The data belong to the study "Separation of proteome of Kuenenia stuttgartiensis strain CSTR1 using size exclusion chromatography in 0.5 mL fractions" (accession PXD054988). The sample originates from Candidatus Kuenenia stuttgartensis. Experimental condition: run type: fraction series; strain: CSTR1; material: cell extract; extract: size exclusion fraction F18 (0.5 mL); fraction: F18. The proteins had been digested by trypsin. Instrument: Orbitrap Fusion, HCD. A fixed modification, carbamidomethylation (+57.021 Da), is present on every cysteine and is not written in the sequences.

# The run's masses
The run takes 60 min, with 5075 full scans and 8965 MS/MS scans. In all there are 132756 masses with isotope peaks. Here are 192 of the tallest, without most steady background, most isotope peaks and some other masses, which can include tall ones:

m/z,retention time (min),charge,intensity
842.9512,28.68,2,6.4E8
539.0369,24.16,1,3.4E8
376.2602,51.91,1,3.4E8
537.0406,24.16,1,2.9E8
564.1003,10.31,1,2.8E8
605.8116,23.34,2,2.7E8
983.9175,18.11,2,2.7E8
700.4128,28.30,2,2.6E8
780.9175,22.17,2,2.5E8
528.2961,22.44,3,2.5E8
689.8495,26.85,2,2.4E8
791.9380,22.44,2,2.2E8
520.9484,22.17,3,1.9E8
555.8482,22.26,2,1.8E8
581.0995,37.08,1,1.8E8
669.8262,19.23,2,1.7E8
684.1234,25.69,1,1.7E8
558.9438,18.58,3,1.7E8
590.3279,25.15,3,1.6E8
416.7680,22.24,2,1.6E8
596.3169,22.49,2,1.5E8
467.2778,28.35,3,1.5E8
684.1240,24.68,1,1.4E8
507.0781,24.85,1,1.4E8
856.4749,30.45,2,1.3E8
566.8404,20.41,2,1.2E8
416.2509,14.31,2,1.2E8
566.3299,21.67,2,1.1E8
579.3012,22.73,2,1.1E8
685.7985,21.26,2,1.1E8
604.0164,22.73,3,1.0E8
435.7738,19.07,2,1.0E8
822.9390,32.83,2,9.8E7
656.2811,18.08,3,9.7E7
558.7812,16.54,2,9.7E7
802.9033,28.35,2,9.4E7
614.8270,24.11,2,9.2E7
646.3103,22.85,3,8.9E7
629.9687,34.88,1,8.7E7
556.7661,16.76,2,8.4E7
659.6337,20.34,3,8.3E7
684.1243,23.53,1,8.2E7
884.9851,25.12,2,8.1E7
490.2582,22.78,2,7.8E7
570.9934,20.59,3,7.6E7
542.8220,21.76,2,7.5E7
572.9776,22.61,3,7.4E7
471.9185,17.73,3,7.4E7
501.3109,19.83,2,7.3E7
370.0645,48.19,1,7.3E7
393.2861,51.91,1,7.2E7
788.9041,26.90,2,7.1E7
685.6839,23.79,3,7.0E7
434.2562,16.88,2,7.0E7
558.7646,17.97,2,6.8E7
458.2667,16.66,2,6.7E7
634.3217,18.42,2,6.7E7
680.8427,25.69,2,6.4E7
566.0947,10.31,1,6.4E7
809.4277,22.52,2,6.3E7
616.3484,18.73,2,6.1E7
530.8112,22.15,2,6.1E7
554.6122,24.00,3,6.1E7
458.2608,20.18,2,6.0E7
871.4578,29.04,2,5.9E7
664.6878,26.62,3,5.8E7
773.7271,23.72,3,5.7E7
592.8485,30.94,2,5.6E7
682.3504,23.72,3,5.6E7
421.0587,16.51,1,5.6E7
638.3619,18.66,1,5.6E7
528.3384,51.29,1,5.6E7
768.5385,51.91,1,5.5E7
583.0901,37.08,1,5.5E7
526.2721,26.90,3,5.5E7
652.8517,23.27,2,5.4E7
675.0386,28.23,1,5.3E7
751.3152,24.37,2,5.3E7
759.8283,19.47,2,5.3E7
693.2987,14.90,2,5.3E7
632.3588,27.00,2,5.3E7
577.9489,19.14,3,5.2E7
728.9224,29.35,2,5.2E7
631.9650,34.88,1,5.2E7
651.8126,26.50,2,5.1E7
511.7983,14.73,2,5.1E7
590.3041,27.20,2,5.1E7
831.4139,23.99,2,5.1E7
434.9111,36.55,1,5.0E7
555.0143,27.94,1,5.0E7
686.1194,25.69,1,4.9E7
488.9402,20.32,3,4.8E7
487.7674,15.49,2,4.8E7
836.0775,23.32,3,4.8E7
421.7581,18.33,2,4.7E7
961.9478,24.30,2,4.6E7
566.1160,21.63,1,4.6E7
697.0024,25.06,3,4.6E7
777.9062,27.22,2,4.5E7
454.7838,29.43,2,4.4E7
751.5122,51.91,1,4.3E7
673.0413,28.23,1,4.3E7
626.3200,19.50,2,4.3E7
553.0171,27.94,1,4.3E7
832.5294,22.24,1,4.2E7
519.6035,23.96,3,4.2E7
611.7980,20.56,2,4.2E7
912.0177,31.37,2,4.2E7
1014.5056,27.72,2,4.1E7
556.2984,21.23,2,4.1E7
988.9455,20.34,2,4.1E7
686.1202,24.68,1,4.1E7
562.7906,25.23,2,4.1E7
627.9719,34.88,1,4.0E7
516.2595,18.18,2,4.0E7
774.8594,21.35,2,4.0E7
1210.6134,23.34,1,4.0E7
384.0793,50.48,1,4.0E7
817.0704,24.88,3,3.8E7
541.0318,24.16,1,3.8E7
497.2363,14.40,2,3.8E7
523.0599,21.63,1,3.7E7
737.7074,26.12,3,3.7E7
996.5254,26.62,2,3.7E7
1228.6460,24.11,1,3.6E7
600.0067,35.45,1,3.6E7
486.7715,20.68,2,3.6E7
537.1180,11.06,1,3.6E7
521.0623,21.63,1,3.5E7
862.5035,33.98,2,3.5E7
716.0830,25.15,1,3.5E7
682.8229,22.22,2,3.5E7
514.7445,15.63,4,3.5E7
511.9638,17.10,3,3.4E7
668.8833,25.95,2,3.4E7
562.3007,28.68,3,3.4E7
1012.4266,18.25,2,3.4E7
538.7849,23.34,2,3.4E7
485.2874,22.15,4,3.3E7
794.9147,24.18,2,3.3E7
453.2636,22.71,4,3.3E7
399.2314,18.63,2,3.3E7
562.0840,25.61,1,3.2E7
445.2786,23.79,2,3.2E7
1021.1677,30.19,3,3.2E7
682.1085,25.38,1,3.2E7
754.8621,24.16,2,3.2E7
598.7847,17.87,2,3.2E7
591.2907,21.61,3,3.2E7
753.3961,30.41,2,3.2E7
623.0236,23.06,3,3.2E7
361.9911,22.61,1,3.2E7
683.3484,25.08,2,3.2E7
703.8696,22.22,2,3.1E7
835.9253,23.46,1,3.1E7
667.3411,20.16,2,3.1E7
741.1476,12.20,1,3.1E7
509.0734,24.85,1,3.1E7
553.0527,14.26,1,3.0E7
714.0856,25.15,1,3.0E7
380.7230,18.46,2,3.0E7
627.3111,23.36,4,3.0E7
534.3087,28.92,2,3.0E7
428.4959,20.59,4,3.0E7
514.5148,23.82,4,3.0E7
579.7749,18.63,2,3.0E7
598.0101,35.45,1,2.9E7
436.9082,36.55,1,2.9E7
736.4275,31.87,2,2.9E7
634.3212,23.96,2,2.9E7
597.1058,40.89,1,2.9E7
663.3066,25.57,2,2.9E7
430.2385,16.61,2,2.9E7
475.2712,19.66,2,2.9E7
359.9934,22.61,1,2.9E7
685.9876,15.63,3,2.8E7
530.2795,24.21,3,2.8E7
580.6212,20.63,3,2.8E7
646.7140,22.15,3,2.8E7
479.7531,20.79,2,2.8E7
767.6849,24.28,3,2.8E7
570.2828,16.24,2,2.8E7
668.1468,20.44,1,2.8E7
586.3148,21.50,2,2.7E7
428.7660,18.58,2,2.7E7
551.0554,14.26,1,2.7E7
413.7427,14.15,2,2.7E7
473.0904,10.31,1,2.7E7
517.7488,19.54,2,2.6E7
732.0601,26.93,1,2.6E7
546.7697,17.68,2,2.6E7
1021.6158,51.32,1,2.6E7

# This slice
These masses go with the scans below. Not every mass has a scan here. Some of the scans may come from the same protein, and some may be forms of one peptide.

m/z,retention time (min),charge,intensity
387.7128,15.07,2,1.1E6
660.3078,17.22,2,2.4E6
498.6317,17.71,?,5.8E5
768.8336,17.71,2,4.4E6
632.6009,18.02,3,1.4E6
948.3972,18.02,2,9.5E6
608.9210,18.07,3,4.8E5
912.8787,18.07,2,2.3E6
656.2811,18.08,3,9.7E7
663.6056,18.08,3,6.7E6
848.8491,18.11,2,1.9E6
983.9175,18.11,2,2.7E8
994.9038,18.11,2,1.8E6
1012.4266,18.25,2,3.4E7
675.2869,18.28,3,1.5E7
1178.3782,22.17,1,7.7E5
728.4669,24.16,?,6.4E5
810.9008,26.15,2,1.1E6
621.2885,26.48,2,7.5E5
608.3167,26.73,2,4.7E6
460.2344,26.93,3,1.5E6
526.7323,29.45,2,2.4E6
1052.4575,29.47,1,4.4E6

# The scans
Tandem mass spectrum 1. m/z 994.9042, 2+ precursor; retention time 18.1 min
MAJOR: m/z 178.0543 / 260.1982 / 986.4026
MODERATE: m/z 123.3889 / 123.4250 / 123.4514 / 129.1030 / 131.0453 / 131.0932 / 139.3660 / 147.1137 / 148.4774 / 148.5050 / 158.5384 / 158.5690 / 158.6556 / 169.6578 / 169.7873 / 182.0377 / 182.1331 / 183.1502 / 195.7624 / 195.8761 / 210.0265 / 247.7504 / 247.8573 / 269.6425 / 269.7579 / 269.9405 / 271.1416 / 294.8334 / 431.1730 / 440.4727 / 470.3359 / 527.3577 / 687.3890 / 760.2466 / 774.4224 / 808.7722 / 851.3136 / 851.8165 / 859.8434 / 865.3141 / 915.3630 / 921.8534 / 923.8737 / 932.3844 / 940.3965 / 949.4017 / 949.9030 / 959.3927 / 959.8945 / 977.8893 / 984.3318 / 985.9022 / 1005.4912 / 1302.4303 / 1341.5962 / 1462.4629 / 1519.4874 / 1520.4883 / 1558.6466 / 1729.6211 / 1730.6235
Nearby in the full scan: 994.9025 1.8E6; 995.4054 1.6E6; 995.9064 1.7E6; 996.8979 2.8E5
Best match: AAQCGCGGAECASCGPILK plus a sodium ion in place of a proton (+21.982 Da), site not determined - 90%
Annotation: 986.40 parent-NH3^2, 260.20 y2, 1520.49 b15 isotope, 470.34 y4, 985.90 parent-H2O^2, 859.84 y16^2, 923.87 y17^2, 527.36 y5, 1558.65 y15, 1519.49 b15, 271.14 b3, 984.33 b10, 1730.62 b17 isotope, 1341.60 y13, 959.89 y18^2 isotope, 687.39 y6, 147.11 y1, 915.36 y17-NH3^2, 1005.49 y9, 129.10 y1-H2O, 1462.46 b14, 431.17 b4, 774.42 y7, 1729.62 b17, 1302.43 b13, 959.39 y18^2

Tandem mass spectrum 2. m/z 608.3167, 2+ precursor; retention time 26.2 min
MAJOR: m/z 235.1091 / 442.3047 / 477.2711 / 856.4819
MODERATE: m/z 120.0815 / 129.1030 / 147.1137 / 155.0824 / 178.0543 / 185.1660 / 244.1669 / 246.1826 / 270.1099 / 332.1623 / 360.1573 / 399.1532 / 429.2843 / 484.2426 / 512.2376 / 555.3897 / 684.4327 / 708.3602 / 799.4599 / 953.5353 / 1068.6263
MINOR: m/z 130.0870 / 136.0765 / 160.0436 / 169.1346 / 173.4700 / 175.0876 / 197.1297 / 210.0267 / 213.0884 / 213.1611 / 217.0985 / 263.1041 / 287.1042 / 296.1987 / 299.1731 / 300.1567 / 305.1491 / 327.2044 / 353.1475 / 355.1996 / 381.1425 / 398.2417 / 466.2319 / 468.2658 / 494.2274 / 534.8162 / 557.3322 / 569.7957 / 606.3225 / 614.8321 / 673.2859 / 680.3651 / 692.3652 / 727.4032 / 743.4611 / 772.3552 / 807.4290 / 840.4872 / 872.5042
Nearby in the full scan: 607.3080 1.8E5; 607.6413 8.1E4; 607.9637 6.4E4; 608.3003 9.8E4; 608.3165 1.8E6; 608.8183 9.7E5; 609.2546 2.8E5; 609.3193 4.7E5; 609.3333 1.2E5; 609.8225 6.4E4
Best match: DFPGDEIPVVK - 99%
Annotation: 477.27 y9^2, 235.11 a2, 856.48 y8, 442.30 y4, 953.54 y9, 512.24 int. PGDEI, 399.15 int. PGDE, 147.11 y1, 799.46 y7, 246.18 y2, 332.16 a3, 270.11 int. PGD, 129.10 y1-H2O, 555.39 y5, 120.08 F immonium, 155.08 int. PG, 684.43 y6, 360.16 b3, 130.09 y1-NH3, 263.10 b2, 296.20 int. PVV, 197.13 int. PV, 468.27 y9-H2O^2, 169.13 int. PV-CO

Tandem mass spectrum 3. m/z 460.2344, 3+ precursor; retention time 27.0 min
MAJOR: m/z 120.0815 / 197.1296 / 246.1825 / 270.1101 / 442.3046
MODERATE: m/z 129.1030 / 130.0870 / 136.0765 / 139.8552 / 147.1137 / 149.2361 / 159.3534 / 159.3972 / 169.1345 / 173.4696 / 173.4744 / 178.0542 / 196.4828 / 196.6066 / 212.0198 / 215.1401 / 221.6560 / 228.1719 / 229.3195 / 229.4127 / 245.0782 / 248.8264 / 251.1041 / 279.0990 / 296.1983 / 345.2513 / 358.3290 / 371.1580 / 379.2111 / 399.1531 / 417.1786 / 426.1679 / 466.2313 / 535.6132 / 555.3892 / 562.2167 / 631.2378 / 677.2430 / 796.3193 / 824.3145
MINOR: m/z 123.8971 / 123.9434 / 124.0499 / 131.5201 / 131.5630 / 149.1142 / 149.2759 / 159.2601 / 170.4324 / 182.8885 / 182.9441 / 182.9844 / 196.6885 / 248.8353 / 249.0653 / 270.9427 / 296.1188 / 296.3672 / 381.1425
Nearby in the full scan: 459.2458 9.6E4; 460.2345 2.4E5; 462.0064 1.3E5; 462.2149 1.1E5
Against scan 2, the neutral mass is about 163.06 Da heavier. The peaks in common include that scan's y1, y2, y4 and y5. Moved by the same mass: scan 2's b2 to 426.17 (b3 here).
Best match: YDFPGDEIPVVK - 99%
Annotation: 442.30 y4, 197.13 int. PV, 246.18 y2, 120.08 F immonium, 270.11 int. PGD, 169.13 int. PV-CO, 221.66 y4^2, 399.15 int. PGDE, 147.11 y1, 279.10 b2, 136.08 Y immonium, 296.20 int. PVV, 129.10 y1-H2O, 555.39 y5, 426.17 b3, 345.25 y3, 417.18 int. DFPG, 824.31 b7, 228.17 y2-H2O, 245.08 int. DE, 251.10 a2, 796.32 a7, 130.09 y1-NH3

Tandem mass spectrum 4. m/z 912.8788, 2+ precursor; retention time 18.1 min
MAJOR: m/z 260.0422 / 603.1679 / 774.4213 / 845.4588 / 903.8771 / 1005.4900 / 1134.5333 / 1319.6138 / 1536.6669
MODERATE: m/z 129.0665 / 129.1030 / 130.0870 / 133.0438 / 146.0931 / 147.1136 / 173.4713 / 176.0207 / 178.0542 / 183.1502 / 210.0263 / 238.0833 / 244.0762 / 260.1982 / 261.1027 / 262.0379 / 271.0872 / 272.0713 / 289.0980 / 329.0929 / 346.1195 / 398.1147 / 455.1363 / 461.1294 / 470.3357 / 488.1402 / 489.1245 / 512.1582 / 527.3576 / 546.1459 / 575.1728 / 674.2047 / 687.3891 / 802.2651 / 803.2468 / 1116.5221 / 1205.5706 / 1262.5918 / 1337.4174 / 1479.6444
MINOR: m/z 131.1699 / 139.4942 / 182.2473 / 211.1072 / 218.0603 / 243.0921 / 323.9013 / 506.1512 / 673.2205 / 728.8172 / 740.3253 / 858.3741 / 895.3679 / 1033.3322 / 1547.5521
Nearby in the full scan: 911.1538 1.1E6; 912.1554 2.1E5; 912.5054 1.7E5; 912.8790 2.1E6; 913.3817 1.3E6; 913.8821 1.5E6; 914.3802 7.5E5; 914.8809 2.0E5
Compared with scan 1, this peptide measures about 164.05 Da lighter. Recurring here: scan 1's y1, y2, y4, y5, y6, y7 and y9.
Best match: QCGCGGAECASCGPILK - 99%
Annotation: 903.88 parent-H2O^2, 1005.49 y9, 1134.53 y10, 1319.61 y13, 603.17 b6-NH3, 774.42 y7, 845.46 y8, 1536.67 y15, 346.12 b3, 1262.59 y12, 527.36 y5, 1205.57 y11, 687.39 y6, 260.20 y2, 470.34 y4, 272.07 b2-NH3, 289.10 b2, 674.20 b7-NH3, 329.09 b3-NH3, 147.11 y1, 803.25 b8-NH3, 1337.42 b13-H2O, 133.04 C(cam) immonium, 489.12 b4-NH3, 1116.52 y10-H2O, 1479.64 y14, 546.15 b5-NH3, 802.27 b8-H2O, 261.10 a2, 271.09 b2-H2O, 488.14 b4-H2O, 129.07 int. GA, 129.10 y1-H2O, 130.09 y1-NH3, 506.15 b4, 1547.55 b15-H2O, 740.33 y14^2, 1033.33 b10-H2O, 673.22 b7-H2O, 218.06 int. CG

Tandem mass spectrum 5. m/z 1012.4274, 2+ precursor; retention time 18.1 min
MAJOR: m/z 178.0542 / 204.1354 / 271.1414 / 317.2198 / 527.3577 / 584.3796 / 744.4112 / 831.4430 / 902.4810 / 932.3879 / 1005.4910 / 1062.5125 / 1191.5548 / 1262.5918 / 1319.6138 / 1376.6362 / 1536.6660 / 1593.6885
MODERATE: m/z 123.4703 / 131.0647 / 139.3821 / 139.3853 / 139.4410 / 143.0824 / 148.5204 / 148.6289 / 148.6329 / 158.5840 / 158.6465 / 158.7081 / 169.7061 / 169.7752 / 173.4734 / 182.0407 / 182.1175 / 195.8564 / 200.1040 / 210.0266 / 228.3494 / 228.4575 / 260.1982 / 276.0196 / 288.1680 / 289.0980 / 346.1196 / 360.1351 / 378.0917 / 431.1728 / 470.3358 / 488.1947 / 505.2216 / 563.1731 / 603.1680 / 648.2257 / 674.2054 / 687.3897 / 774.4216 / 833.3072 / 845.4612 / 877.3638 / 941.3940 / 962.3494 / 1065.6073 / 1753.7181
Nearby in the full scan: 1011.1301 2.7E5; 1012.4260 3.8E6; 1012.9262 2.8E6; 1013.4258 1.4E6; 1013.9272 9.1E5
Best match: unassigned

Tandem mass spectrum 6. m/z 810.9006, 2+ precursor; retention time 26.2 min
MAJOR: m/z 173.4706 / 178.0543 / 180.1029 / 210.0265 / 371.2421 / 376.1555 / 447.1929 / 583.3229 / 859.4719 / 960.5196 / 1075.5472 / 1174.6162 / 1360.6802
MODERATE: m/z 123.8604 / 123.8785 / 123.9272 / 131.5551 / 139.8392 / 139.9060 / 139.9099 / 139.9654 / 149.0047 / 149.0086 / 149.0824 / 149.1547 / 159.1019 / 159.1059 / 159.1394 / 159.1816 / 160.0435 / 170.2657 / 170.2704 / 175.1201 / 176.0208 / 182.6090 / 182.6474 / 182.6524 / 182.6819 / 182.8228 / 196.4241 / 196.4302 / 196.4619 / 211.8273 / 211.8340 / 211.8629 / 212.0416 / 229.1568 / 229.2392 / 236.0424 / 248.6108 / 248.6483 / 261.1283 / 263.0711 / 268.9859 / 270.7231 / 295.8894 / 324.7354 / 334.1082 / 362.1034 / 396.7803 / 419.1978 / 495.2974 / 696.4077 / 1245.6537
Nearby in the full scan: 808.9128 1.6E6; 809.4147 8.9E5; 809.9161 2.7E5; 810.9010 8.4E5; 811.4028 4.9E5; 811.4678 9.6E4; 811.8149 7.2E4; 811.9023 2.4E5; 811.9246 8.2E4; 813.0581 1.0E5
Best match: LM[+15.9949]DAVDTYIPDPVR - 99%
Annotation: 371.24 y3, 1075.55 y9, 583.32 y5, 1360.68 y12, 960.52 y8, 1174.62 y10, 376.16 b3, 859.47 y7, 447.19 b4, 696.41 y6, 261.13 b2, 1245.65 y11, 334.11 int. M[+15.9949]DA, 263.07 int. M[+15.9949]D, 175.12 y1, 419.20 a4

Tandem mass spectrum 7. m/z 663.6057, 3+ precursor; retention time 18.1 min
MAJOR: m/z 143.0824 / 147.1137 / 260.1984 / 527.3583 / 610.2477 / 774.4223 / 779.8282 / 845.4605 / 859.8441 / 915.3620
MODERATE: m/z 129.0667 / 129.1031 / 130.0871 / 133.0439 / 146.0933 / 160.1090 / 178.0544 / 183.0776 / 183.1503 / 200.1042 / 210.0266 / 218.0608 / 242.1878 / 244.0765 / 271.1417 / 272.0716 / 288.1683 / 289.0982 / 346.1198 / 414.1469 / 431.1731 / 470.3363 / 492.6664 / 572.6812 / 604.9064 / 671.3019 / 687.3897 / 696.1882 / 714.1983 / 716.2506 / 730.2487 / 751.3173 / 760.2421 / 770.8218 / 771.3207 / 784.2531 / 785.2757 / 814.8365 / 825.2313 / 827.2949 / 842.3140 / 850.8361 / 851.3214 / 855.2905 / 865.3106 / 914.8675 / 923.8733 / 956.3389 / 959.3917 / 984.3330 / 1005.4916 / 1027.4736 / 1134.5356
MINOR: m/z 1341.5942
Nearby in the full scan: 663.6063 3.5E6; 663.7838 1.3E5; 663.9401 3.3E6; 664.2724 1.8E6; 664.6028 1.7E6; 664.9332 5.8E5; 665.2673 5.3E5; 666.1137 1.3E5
The same neutral mass and time as scan 1, whose y5, y6, y7, y9, y13, y16^2, y17^2 and y18^2 recur. So this is probably the same peptide, although on its own this scan gives no match.
Best match: not identified

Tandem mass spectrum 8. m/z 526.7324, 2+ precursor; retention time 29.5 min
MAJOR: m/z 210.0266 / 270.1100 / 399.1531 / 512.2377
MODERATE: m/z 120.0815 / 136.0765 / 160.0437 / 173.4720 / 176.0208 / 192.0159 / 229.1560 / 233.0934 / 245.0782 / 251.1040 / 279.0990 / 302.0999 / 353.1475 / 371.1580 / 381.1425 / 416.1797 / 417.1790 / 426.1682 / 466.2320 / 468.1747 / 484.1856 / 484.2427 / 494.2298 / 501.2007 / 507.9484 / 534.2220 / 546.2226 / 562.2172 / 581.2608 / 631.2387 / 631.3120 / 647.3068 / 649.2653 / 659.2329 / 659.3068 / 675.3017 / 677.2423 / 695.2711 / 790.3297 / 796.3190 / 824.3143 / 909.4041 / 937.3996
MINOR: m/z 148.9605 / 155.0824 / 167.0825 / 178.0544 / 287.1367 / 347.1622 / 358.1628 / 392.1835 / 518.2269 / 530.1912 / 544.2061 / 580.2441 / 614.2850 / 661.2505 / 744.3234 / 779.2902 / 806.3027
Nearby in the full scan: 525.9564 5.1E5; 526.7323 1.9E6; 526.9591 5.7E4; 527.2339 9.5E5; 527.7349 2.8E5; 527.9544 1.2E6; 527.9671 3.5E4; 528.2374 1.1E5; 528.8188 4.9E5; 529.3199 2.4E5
Compared with scan 3, this peptide measures about 326.23 Da lighter. Shared peaks include that scan's b2, b3 and b7. Moved by the same mass: that scan's y5 to 229.16 (y2 here).
Best match: YDFPGDEIP - 99%
Annotation: 399.15 int. PGDE, 270.11 int. PGD, 512.24 y5-H2O, 824.31 b7, 279.10 b2, 120.08 F immonium, 417.18 int. DFPG, 136.08 Y immonium, 796.32 a7, 426.17 b3, 695.27 b6, 302.10 int. GDE, 251.10 a2, 229.16 y2, 937.40 b8, 909.40 a8, 358.16 int. DEI, 806.30 b7-H2O, 518.23 parent-NH3^2, 580.24 b5

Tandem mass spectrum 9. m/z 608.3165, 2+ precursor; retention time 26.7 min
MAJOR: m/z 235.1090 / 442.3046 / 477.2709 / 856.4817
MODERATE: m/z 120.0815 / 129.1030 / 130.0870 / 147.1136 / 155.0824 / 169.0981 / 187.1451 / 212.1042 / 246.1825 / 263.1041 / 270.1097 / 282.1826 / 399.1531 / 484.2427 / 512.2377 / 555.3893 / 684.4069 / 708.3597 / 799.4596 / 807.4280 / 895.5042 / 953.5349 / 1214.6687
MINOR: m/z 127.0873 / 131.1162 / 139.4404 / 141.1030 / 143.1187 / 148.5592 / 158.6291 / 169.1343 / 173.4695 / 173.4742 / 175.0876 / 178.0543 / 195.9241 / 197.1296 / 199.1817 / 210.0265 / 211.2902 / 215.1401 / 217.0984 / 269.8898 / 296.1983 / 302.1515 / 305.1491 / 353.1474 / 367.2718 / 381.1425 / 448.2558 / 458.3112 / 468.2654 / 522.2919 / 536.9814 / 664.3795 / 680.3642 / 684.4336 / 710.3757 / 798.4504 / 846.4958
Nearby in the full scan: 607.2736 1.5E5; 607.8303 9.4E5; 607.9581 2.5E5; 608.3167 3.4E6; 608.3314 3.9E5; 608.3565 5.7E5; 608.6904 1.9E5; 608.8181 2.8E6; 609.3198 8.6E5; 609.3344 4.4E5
Same precursor as scan 2. Recurring here: scan 2's y2, y4, y5, y6, y7, y8, y9 and y9^2.
Best match: DFPGDEIPVVK - 99%
Annotation: 477.27 y9^2, 235.11 a2, 856.48 y8, 442.30 y4, 953.53 y9, 120.08 F immonium, 512.24 int. PGDEI, 799.46 y7, 147.11 y1, 399.15 int. PGDE, 270.11 int. PGD, 246.18 y2, 155.08 int. PG, 555.39 y5, 129.10 y1-H2O, 130.09 y1-NH3, 263.10 b2, 684.43 y6, 296.20 int. PVV, 302.15 int. FPG, 197.13 int. PV, 127.09 int. PG-CO, 468.27 y9-H2O^2, 169.13 int. PV-CO

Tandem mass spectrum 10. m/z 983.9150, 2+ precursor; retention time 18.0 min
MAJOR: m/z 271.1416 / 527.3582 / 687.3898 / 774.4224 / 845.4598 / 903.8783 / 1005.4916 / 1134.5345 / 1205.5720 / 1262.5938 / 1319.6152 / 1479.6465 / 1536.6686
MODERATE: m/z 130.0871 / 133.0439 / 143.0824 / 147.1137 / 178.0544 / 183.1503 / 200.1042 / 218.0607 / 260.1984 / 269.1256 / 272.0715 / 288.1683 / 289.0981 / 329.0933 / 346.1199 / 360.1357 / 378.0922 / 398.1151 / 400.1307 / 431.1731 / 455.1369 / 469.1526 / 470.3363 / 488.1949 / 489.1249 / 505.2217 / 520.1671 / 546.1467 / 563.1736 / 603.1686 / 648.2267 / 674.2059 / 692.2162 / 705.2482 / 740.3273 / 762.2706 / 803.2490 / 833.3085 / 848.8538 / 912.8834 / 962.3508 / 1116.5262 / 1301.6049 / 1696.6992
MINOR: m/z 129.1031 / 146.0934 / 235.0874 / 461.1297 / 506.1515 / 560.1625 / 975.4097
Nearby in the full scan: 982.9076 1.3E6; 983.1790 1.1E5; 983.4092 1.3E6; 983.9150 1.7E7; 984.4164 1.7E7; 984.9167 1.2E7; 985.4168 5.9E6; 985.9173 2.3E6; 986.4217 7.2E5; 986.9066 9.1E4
Relative to scan 1, this peptide measures about 21.98 Da lighter. The peaks in common include that scan's b4, y1, y2, y4, y5, y6, y7 and y9. Shifted by that mass, divided by the ion's charge: that scan's b10 to 962.35, y13 to 1319.62, y15 to 1536.67, y16^2 to 848.85, y17^2 to 912.88.
Best match: AAQCGCGGAECASCGPILK - 99%
Annotation: 1319.62 y13, 1005.49 y9, 1134.53 y10, 774.42 y7, 1536.67 y15, 1262.59 y12, 527.36 y5, 845.46 y8, 903.88 y17-H2O^2, 687.39 y6, 1205.57 y11, 271.14 b3, 1479.65 y14, 260.20 y2, 1696.70 y16, 470.34 y4, 848.85 y16^2, 289.10 int. QC, 431.17 b4, 378.09 int. CGC, 143.08 b2, 346.12 int. QCG, 147.11 y1, 488.19 b5, 912.88 y17^2, 648.23 b6, 833.31 b9, 360.14 int. AQC, 1116.53 y10-H2O, 962.35 b10, 762.27 b8, 133.04 C(cam) immonium, 200.10 int. AQ, 740.33 y14^2, 218.06 int. CG, 705.25 b7, 130.09 y1-NH3, 1301.60 y13-H2O, 975.41 parent-NH3^2, 506.15 int. QCGC, 129.10 y1-H2O

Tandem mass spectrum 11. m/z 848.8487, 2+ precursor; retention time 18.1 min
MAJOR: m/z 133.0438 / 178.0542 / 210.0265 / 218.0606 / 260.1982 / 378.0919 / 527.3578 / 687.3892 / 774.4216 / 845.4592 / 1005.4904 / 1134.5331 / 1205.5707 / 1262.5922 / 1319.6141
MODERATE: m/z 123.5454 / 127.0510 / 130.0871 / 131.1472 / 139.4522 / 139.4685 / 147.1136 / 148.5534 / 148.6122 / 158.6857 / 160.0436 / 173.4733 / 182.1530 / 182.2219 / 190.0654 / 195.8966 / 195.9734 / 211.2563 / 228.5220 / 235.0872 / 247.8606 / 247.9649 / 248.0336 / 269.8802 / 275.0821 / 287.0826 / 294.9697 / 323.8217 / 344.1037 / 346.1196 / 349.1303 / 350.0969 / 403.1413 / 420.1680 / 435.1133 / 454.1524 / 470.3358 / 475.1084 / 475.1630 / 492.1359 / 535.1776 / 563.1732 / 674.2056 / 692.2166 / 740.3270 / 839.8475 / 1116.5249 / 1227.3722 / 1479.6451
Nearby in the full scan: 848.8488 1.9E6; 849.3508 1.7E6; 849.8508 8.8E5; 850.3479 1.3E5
Against scan 4, this peptide measures about 128.06 Da lighter. The peaks in common include scan 4's y8, y9, y10, y11, y12, y13, y14 and y14^2. Shifted by that mass: scan 4's b3 to 218.06 (b2 here), b4 to 378.09 (b3 here).
Best match: CGCGGAECASCGPILK - 99%
Annotation: 1005.49 y9, 1319.61 y13, 1134.53 y10, 378.09 b3, 774.42 y7, 845.46 y8, 1262.59 y12, 527.36 y5, 133.04 a1, 218.06 b2, 1205.57 y11, 687.39 y6, 260.20 y2, 470.34 y4, 1116.52 y10-H2O, 147.11 y1, 275.08 int. GCG, 563.17 b6, 346.12 int. CGGA, 692.22 b7, 839.85 parent-H2O^2, 740.33 y14^2, 1479.65 y14, 350.10 a3, 190.07 a2, 674.21 b7-H2O, 435.11 b4, 535.18 a6, 1227.37 b12, 492.14 b5, 130.09 y1-NH3

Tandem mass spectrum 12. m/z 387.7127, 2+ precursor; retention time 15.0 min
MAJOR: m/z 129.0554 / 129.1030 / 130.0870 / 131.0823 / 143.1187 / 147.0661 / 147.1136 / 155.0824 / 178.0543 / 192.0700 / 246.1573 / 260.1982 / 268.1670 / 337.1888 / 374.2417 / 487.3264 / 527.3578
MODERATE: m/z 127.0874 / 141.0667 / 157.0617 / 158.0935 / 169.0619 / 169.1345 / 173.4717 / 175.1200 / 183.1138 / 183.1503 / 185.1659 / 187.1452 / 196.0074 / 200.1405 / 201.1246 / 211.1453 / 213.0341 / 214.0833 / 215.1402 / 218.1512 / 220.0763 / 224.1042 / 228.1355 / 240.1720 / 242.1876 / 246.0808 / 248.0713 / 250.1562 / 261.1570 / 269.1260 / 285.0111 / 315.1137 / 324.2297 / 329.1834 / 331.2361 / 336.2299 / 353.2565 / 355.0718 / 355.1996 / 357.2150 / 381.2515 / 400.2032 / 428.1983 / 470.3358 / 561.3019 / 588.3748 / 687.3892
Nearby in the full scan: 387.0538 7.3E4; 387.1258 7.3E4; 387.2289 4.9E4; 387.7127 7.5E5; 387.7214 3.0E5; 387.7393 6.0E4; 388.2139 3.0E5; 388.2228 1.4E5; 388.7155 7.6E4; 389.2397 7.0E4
Against scan 11, this peptide measures about 922.27 Da lighter. Shared peaks include that scan's y1, y2, y4, y5 and y6.
Best match: SCGPILK - 98%
Annotation: 260.20 y2, 147.11 y1, 527.36 y5, 129.10 y1-H2O, 268.17 int. GPI, 130.09 y1-NH3, 470.34 y4, 220.08 a2, 242.19 y2-H2O, 248.07 b2, 687.39 y6, 381.25 int. GPIL, 315.11 int. CGP, 428.20 int. CGPI, 324.23 int. PIL

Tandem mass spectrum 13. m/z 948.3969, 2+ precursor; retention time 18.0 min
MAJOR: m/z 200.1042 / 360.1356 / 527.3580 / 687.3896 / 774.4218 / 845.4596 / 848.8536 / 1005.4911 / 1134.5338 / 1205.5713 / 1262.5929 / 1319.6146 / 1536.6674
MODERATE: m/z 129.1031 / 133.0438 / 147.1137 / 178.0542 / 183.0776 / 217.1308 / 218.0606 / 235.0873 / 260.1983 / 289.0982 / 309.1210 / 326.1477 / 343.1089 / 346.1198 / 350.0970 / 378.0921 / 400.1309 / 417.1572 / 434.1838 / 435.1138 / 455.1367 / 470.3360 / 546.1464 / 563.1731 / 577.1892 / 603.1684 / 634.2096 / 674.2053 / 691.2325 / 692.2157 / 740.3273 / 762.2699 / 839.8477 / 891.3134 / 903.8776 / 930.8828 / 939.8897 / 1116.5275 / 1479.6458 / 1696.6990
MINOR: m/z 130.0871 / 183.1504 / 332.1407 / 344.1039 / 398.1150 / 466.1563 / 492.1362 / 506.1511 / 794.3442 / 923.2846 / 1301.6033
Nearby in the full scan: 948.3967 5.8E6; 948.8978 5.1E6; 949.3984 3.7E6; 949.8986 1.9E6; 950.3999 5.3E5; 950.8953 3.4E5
Against scan 4, this peptide measures about 71.04 Da heavier. Recurring here: scan 4's y9, y10, y11, y12, y13, y14, y14^2 and y15. Moved by the same mass: that scan's b2 to 360.14 (b3 here), b3 to 417.16 (b4 here), b4 to 577.19 (b5 here).
Best match: AQCGCGGAECASCGPILK - 99%
Annotation: 1319.61 y13, 1005.49 y9, 1134.53 y10, 774.42 y7, 1536.67 y15, 200.10 b2, 1262.59 y12, 527.36 y5, 845.46 y8, 1205.57 y11, 360.14 b3, 687.39 y6, 848.85 y16^2, 378.09 int. CGC, 1696.70 y16, 260.20 y2, 1479.65 y14, 470.34 y4, 133.04 C(cam) immonium, 183.08 b2-NH3, 147.11 y1, 218.06 int. CG, 417.16 b4, 839.85 y16-H2O^2, 674.21 b7-NH3, 577.19 b5, 346.12 int. QCG, 903.88 y17-H2O^2, 762.27 b8, 1116.53 y10-H2O, 891.31 b9, 289.10 int. QC, 740.33 y14^2, 343.11 b3-NH3, 939.89 parent-NH3^2, 691.23 b7, 400.13 b4-NH3, 634.21 b6, 129.10 y1-H2O, 435.11 int. CGCG, 1301.60 y13-H2O, 130.09 y1-NH3, 506.15 int. QCGC, 332.14 a3

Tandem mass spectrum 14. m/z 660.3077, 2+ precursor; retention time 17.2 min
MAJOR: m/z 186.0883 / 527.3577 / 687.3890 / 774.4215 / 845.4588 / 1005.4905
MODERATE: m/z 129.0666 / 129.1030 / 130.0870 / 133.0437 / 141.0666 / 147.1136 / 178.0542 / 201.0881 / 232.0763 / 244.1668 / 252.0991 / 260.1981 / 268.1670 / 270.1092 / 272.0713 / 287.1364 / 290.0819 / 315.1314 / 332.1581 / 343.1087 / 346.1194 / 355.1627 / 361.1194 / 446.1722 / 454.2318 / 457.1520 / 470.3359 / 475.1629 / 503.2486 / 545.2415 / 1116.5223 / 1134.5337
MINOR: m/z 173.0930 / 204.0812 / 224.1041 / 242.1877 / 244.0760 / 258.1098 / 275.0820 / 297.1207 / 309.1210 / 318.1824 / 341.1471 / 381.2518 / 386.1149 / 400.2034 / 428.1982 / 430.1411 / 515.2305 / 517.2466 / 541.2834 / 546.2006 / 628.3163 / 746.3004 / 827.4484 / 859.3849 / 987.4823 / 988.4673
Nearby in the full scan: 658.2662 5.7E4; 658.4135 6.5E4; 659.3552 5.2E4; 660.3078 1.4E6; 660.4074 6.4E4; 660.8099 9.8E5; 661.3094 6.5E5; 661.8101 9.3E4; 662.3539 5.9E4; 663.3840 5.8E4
Against scan 11, this peptide measures about 377.08 Da lighter. Shared peaks include scan 11's y2, y4, y5, y6, y7, y8, y9 and y10. Moved by the same mass: scan 11's b6 to 186.09 (b3 here), b7 to 315.13 (b4 here).
Best match: GGAECASCGPILK - 99%
Annotation: 774.42 y7, 1005.49 y9, 845.46 y8, 186.09 b3, 527.36 y5, 687.39 y6, 260.20 y2, 147.11 y1, 201.09 int. AE, 315.13 b4, 470.34 y4, 1134.53 y10, 287.14 a4, 1116.52 y10-H2O, 290.08 int. EC, 130.09 y1-NH3, 272.07 int. EC-H2O, 343.11 int. AEC-H2O, 503.25 y9^2, 475.16 b5, 133.04 C(cam) immonium, 361.12 int. AEC, 457.15 b5-H2O, 129.07 int. GA, 268.17 int. GPI, 129.10 y1-H2O, 232.08 int. CA, 173.09 int. AE-CO, 546.20 b6, 988.47 y9-NH3, 204.08 int. CA-CO, 428.20 int. CGPI, 827.45 y8-H2O, 258.11 int. GAE, 297.12 b4-H2O, 987.48 y9-H2O, 381.25 int. GPIL, 242.19 y2-H2O

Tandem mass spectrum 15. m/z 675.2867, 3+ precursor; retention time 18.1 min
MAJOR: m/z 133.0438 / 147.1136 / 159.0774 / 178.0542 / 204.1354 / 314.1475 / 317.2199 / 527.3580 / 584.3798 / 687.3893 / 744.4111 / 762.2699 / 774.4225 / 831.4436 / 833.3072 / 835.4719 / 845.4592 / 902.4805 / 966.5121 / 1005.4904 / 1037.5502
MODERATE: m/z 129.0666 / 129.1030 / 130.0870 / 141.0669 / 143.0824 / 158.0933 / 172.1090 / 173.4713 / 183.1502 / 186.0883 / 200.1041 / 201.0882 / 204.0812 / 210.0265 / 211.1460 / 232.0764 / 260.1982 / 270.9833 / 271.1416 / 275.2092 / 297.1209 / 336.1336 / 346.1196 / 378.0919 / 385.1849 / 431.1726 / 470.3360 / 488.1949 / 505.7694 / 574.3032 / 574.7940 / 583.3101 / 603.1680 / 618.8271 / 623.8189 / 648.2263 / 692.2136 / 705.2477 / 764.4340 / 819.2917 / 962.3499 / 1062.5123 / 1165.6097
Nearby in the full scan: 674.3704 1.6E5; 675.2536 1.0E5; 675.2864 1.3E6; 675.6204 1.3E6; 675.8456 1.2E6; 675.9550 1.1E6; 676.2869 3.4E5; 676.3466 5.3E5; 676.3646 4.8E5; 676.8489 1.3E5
Best match: no peptide assigned

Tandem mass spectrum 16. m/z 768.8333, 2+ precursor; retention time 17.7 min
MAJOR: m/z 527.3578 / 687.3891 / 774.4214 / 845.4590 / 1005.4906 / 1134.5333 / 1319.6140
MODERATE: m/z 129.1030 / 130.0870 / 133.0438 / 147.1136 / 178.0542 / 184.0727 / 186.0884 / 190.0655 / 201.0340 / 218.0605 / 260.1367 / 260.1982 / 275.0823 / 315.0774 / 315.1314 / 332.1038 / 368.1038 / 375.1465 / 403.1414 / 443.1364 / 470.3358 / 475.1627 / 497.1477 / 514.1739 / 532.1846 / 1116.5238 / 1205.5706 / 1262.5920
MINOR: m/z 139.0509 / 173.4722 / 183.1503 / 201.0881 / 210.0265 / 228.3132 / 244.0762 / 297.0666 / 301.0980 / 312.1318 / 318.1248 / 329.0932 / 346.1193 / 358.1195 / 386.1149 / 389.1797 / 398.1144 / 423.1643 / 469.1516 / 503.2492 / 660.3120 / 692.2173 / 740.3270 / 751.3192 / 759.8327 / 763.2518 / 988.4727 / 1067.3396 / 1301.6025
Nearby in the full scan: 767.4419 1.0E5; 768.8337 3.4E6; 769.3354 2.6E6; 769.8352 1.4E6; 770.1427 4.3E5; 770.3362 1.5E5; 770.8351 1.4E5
Relative to scan 11, this peptide measures about 160.03 Da lighter. Shared peaks include that scan's y7, y8, y9, y10, y11, y12, y13 and y14^2. Shifted by that mass: scan 11's b3 to 218.06 (b2 here), b4 to 275.08 (b3 here), b5 to 332.10 (b4 here), b6 to 403.14 (b5 here), b7 to 532.18 (b6 here).
Best match: GCGGAECASCGPILK - 99%
Annotation: 1005.49 y9, 1134.53 y10, 774.42 y7, 845.46 y8, 1319.61 y13, 527.36 y5, 687.39 y6, 1205.57 y11, 260.20 y2, 218.06 b2, 1262.59 y12, 470.34 y4, 147.11 y1, 403.14 b5, 275.08 b3, 1116.52 y10-H2O, 190.07 a2, 186.09 int. GGA, 514.17 b6-H2O, 375.15 a5, 332.10 b4, 315.13 int. GGAE, 532.18 b6, 130.09 y1-NH3, 129.10 y1-H2O, 133.04 C(cam) immonium, 503.25 y9^2, 346.12 int. CGGA, 201.09 int. AE, 660.31 y13^2, 763.25 b8, 759.83 parent-H2O^2, 1301.60 y13-H2O, 988.47 y9-NH3, 692.22 b7, 1067.34 b11, 740.33 y14^2

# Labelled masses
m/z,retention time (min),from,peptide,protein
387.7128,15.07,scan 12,SCGPILK,tufA
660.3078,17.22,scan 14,GGAECASCGPILK,tufA
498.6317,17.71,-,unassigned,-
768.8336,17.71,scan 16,GCGGAECASCGPILK,tufA
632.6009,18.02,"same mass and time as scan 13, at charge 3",AQCGCGGAECASCGPILK,tufA
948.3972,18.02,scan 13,AQCGCGGAECASCGPILK,tufA
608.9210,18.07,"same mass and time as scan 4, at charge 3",QCGCGGAECASCGPILK,tufA
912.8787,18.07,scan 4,QCGCGGAECASCGPILK,tufA
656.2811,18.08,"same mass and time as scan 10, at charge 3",AAQCGCGGAECASCGPILK,tufA
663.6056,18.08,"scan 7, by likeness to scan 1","AAQCGCGGAECASCGPILK, carrying a sodium ion in place of a proton (+21.982 Da) at an undetermined site",tufA
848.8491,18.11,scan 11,CGCGGAECASCGPILK,tufA
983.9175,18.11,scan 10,AAQCGCGGAECASCGPILK,tufA
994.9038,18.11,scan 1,AAQCGCGGAECASCGPILK with a sodium ion in place of a proton (+21.982 Da) (unlocalised),tufA
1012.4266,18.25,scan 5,unassigned,-
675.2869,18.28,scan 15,unassigned,-
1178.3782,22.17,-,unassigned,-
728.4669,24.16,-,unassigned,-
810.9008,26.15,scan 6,LM[+15.9949]DAVDTYIPDPVR,tufA
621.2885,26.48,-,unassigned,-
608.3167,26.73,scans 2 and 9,DFPGDEIPVVK,tufA
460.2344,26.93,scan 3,YDFPGDEIPVVK,tufA
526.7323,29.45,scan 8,YDFPGDEIP,tufA
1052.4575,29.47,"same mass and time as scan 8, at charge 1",YDFPGDEIP,tufA

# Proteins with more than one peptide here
- Scans 1, 2, 3, 4, 6, 8, 9, 10, 11, 12, 13, 14 and 16: 11 peptides of Elongation factor Tu (tufA, Q1Q123, Kuenenia stuttgartiensis). These scans cover residues 161-172 and 178-210 of its 400 residues.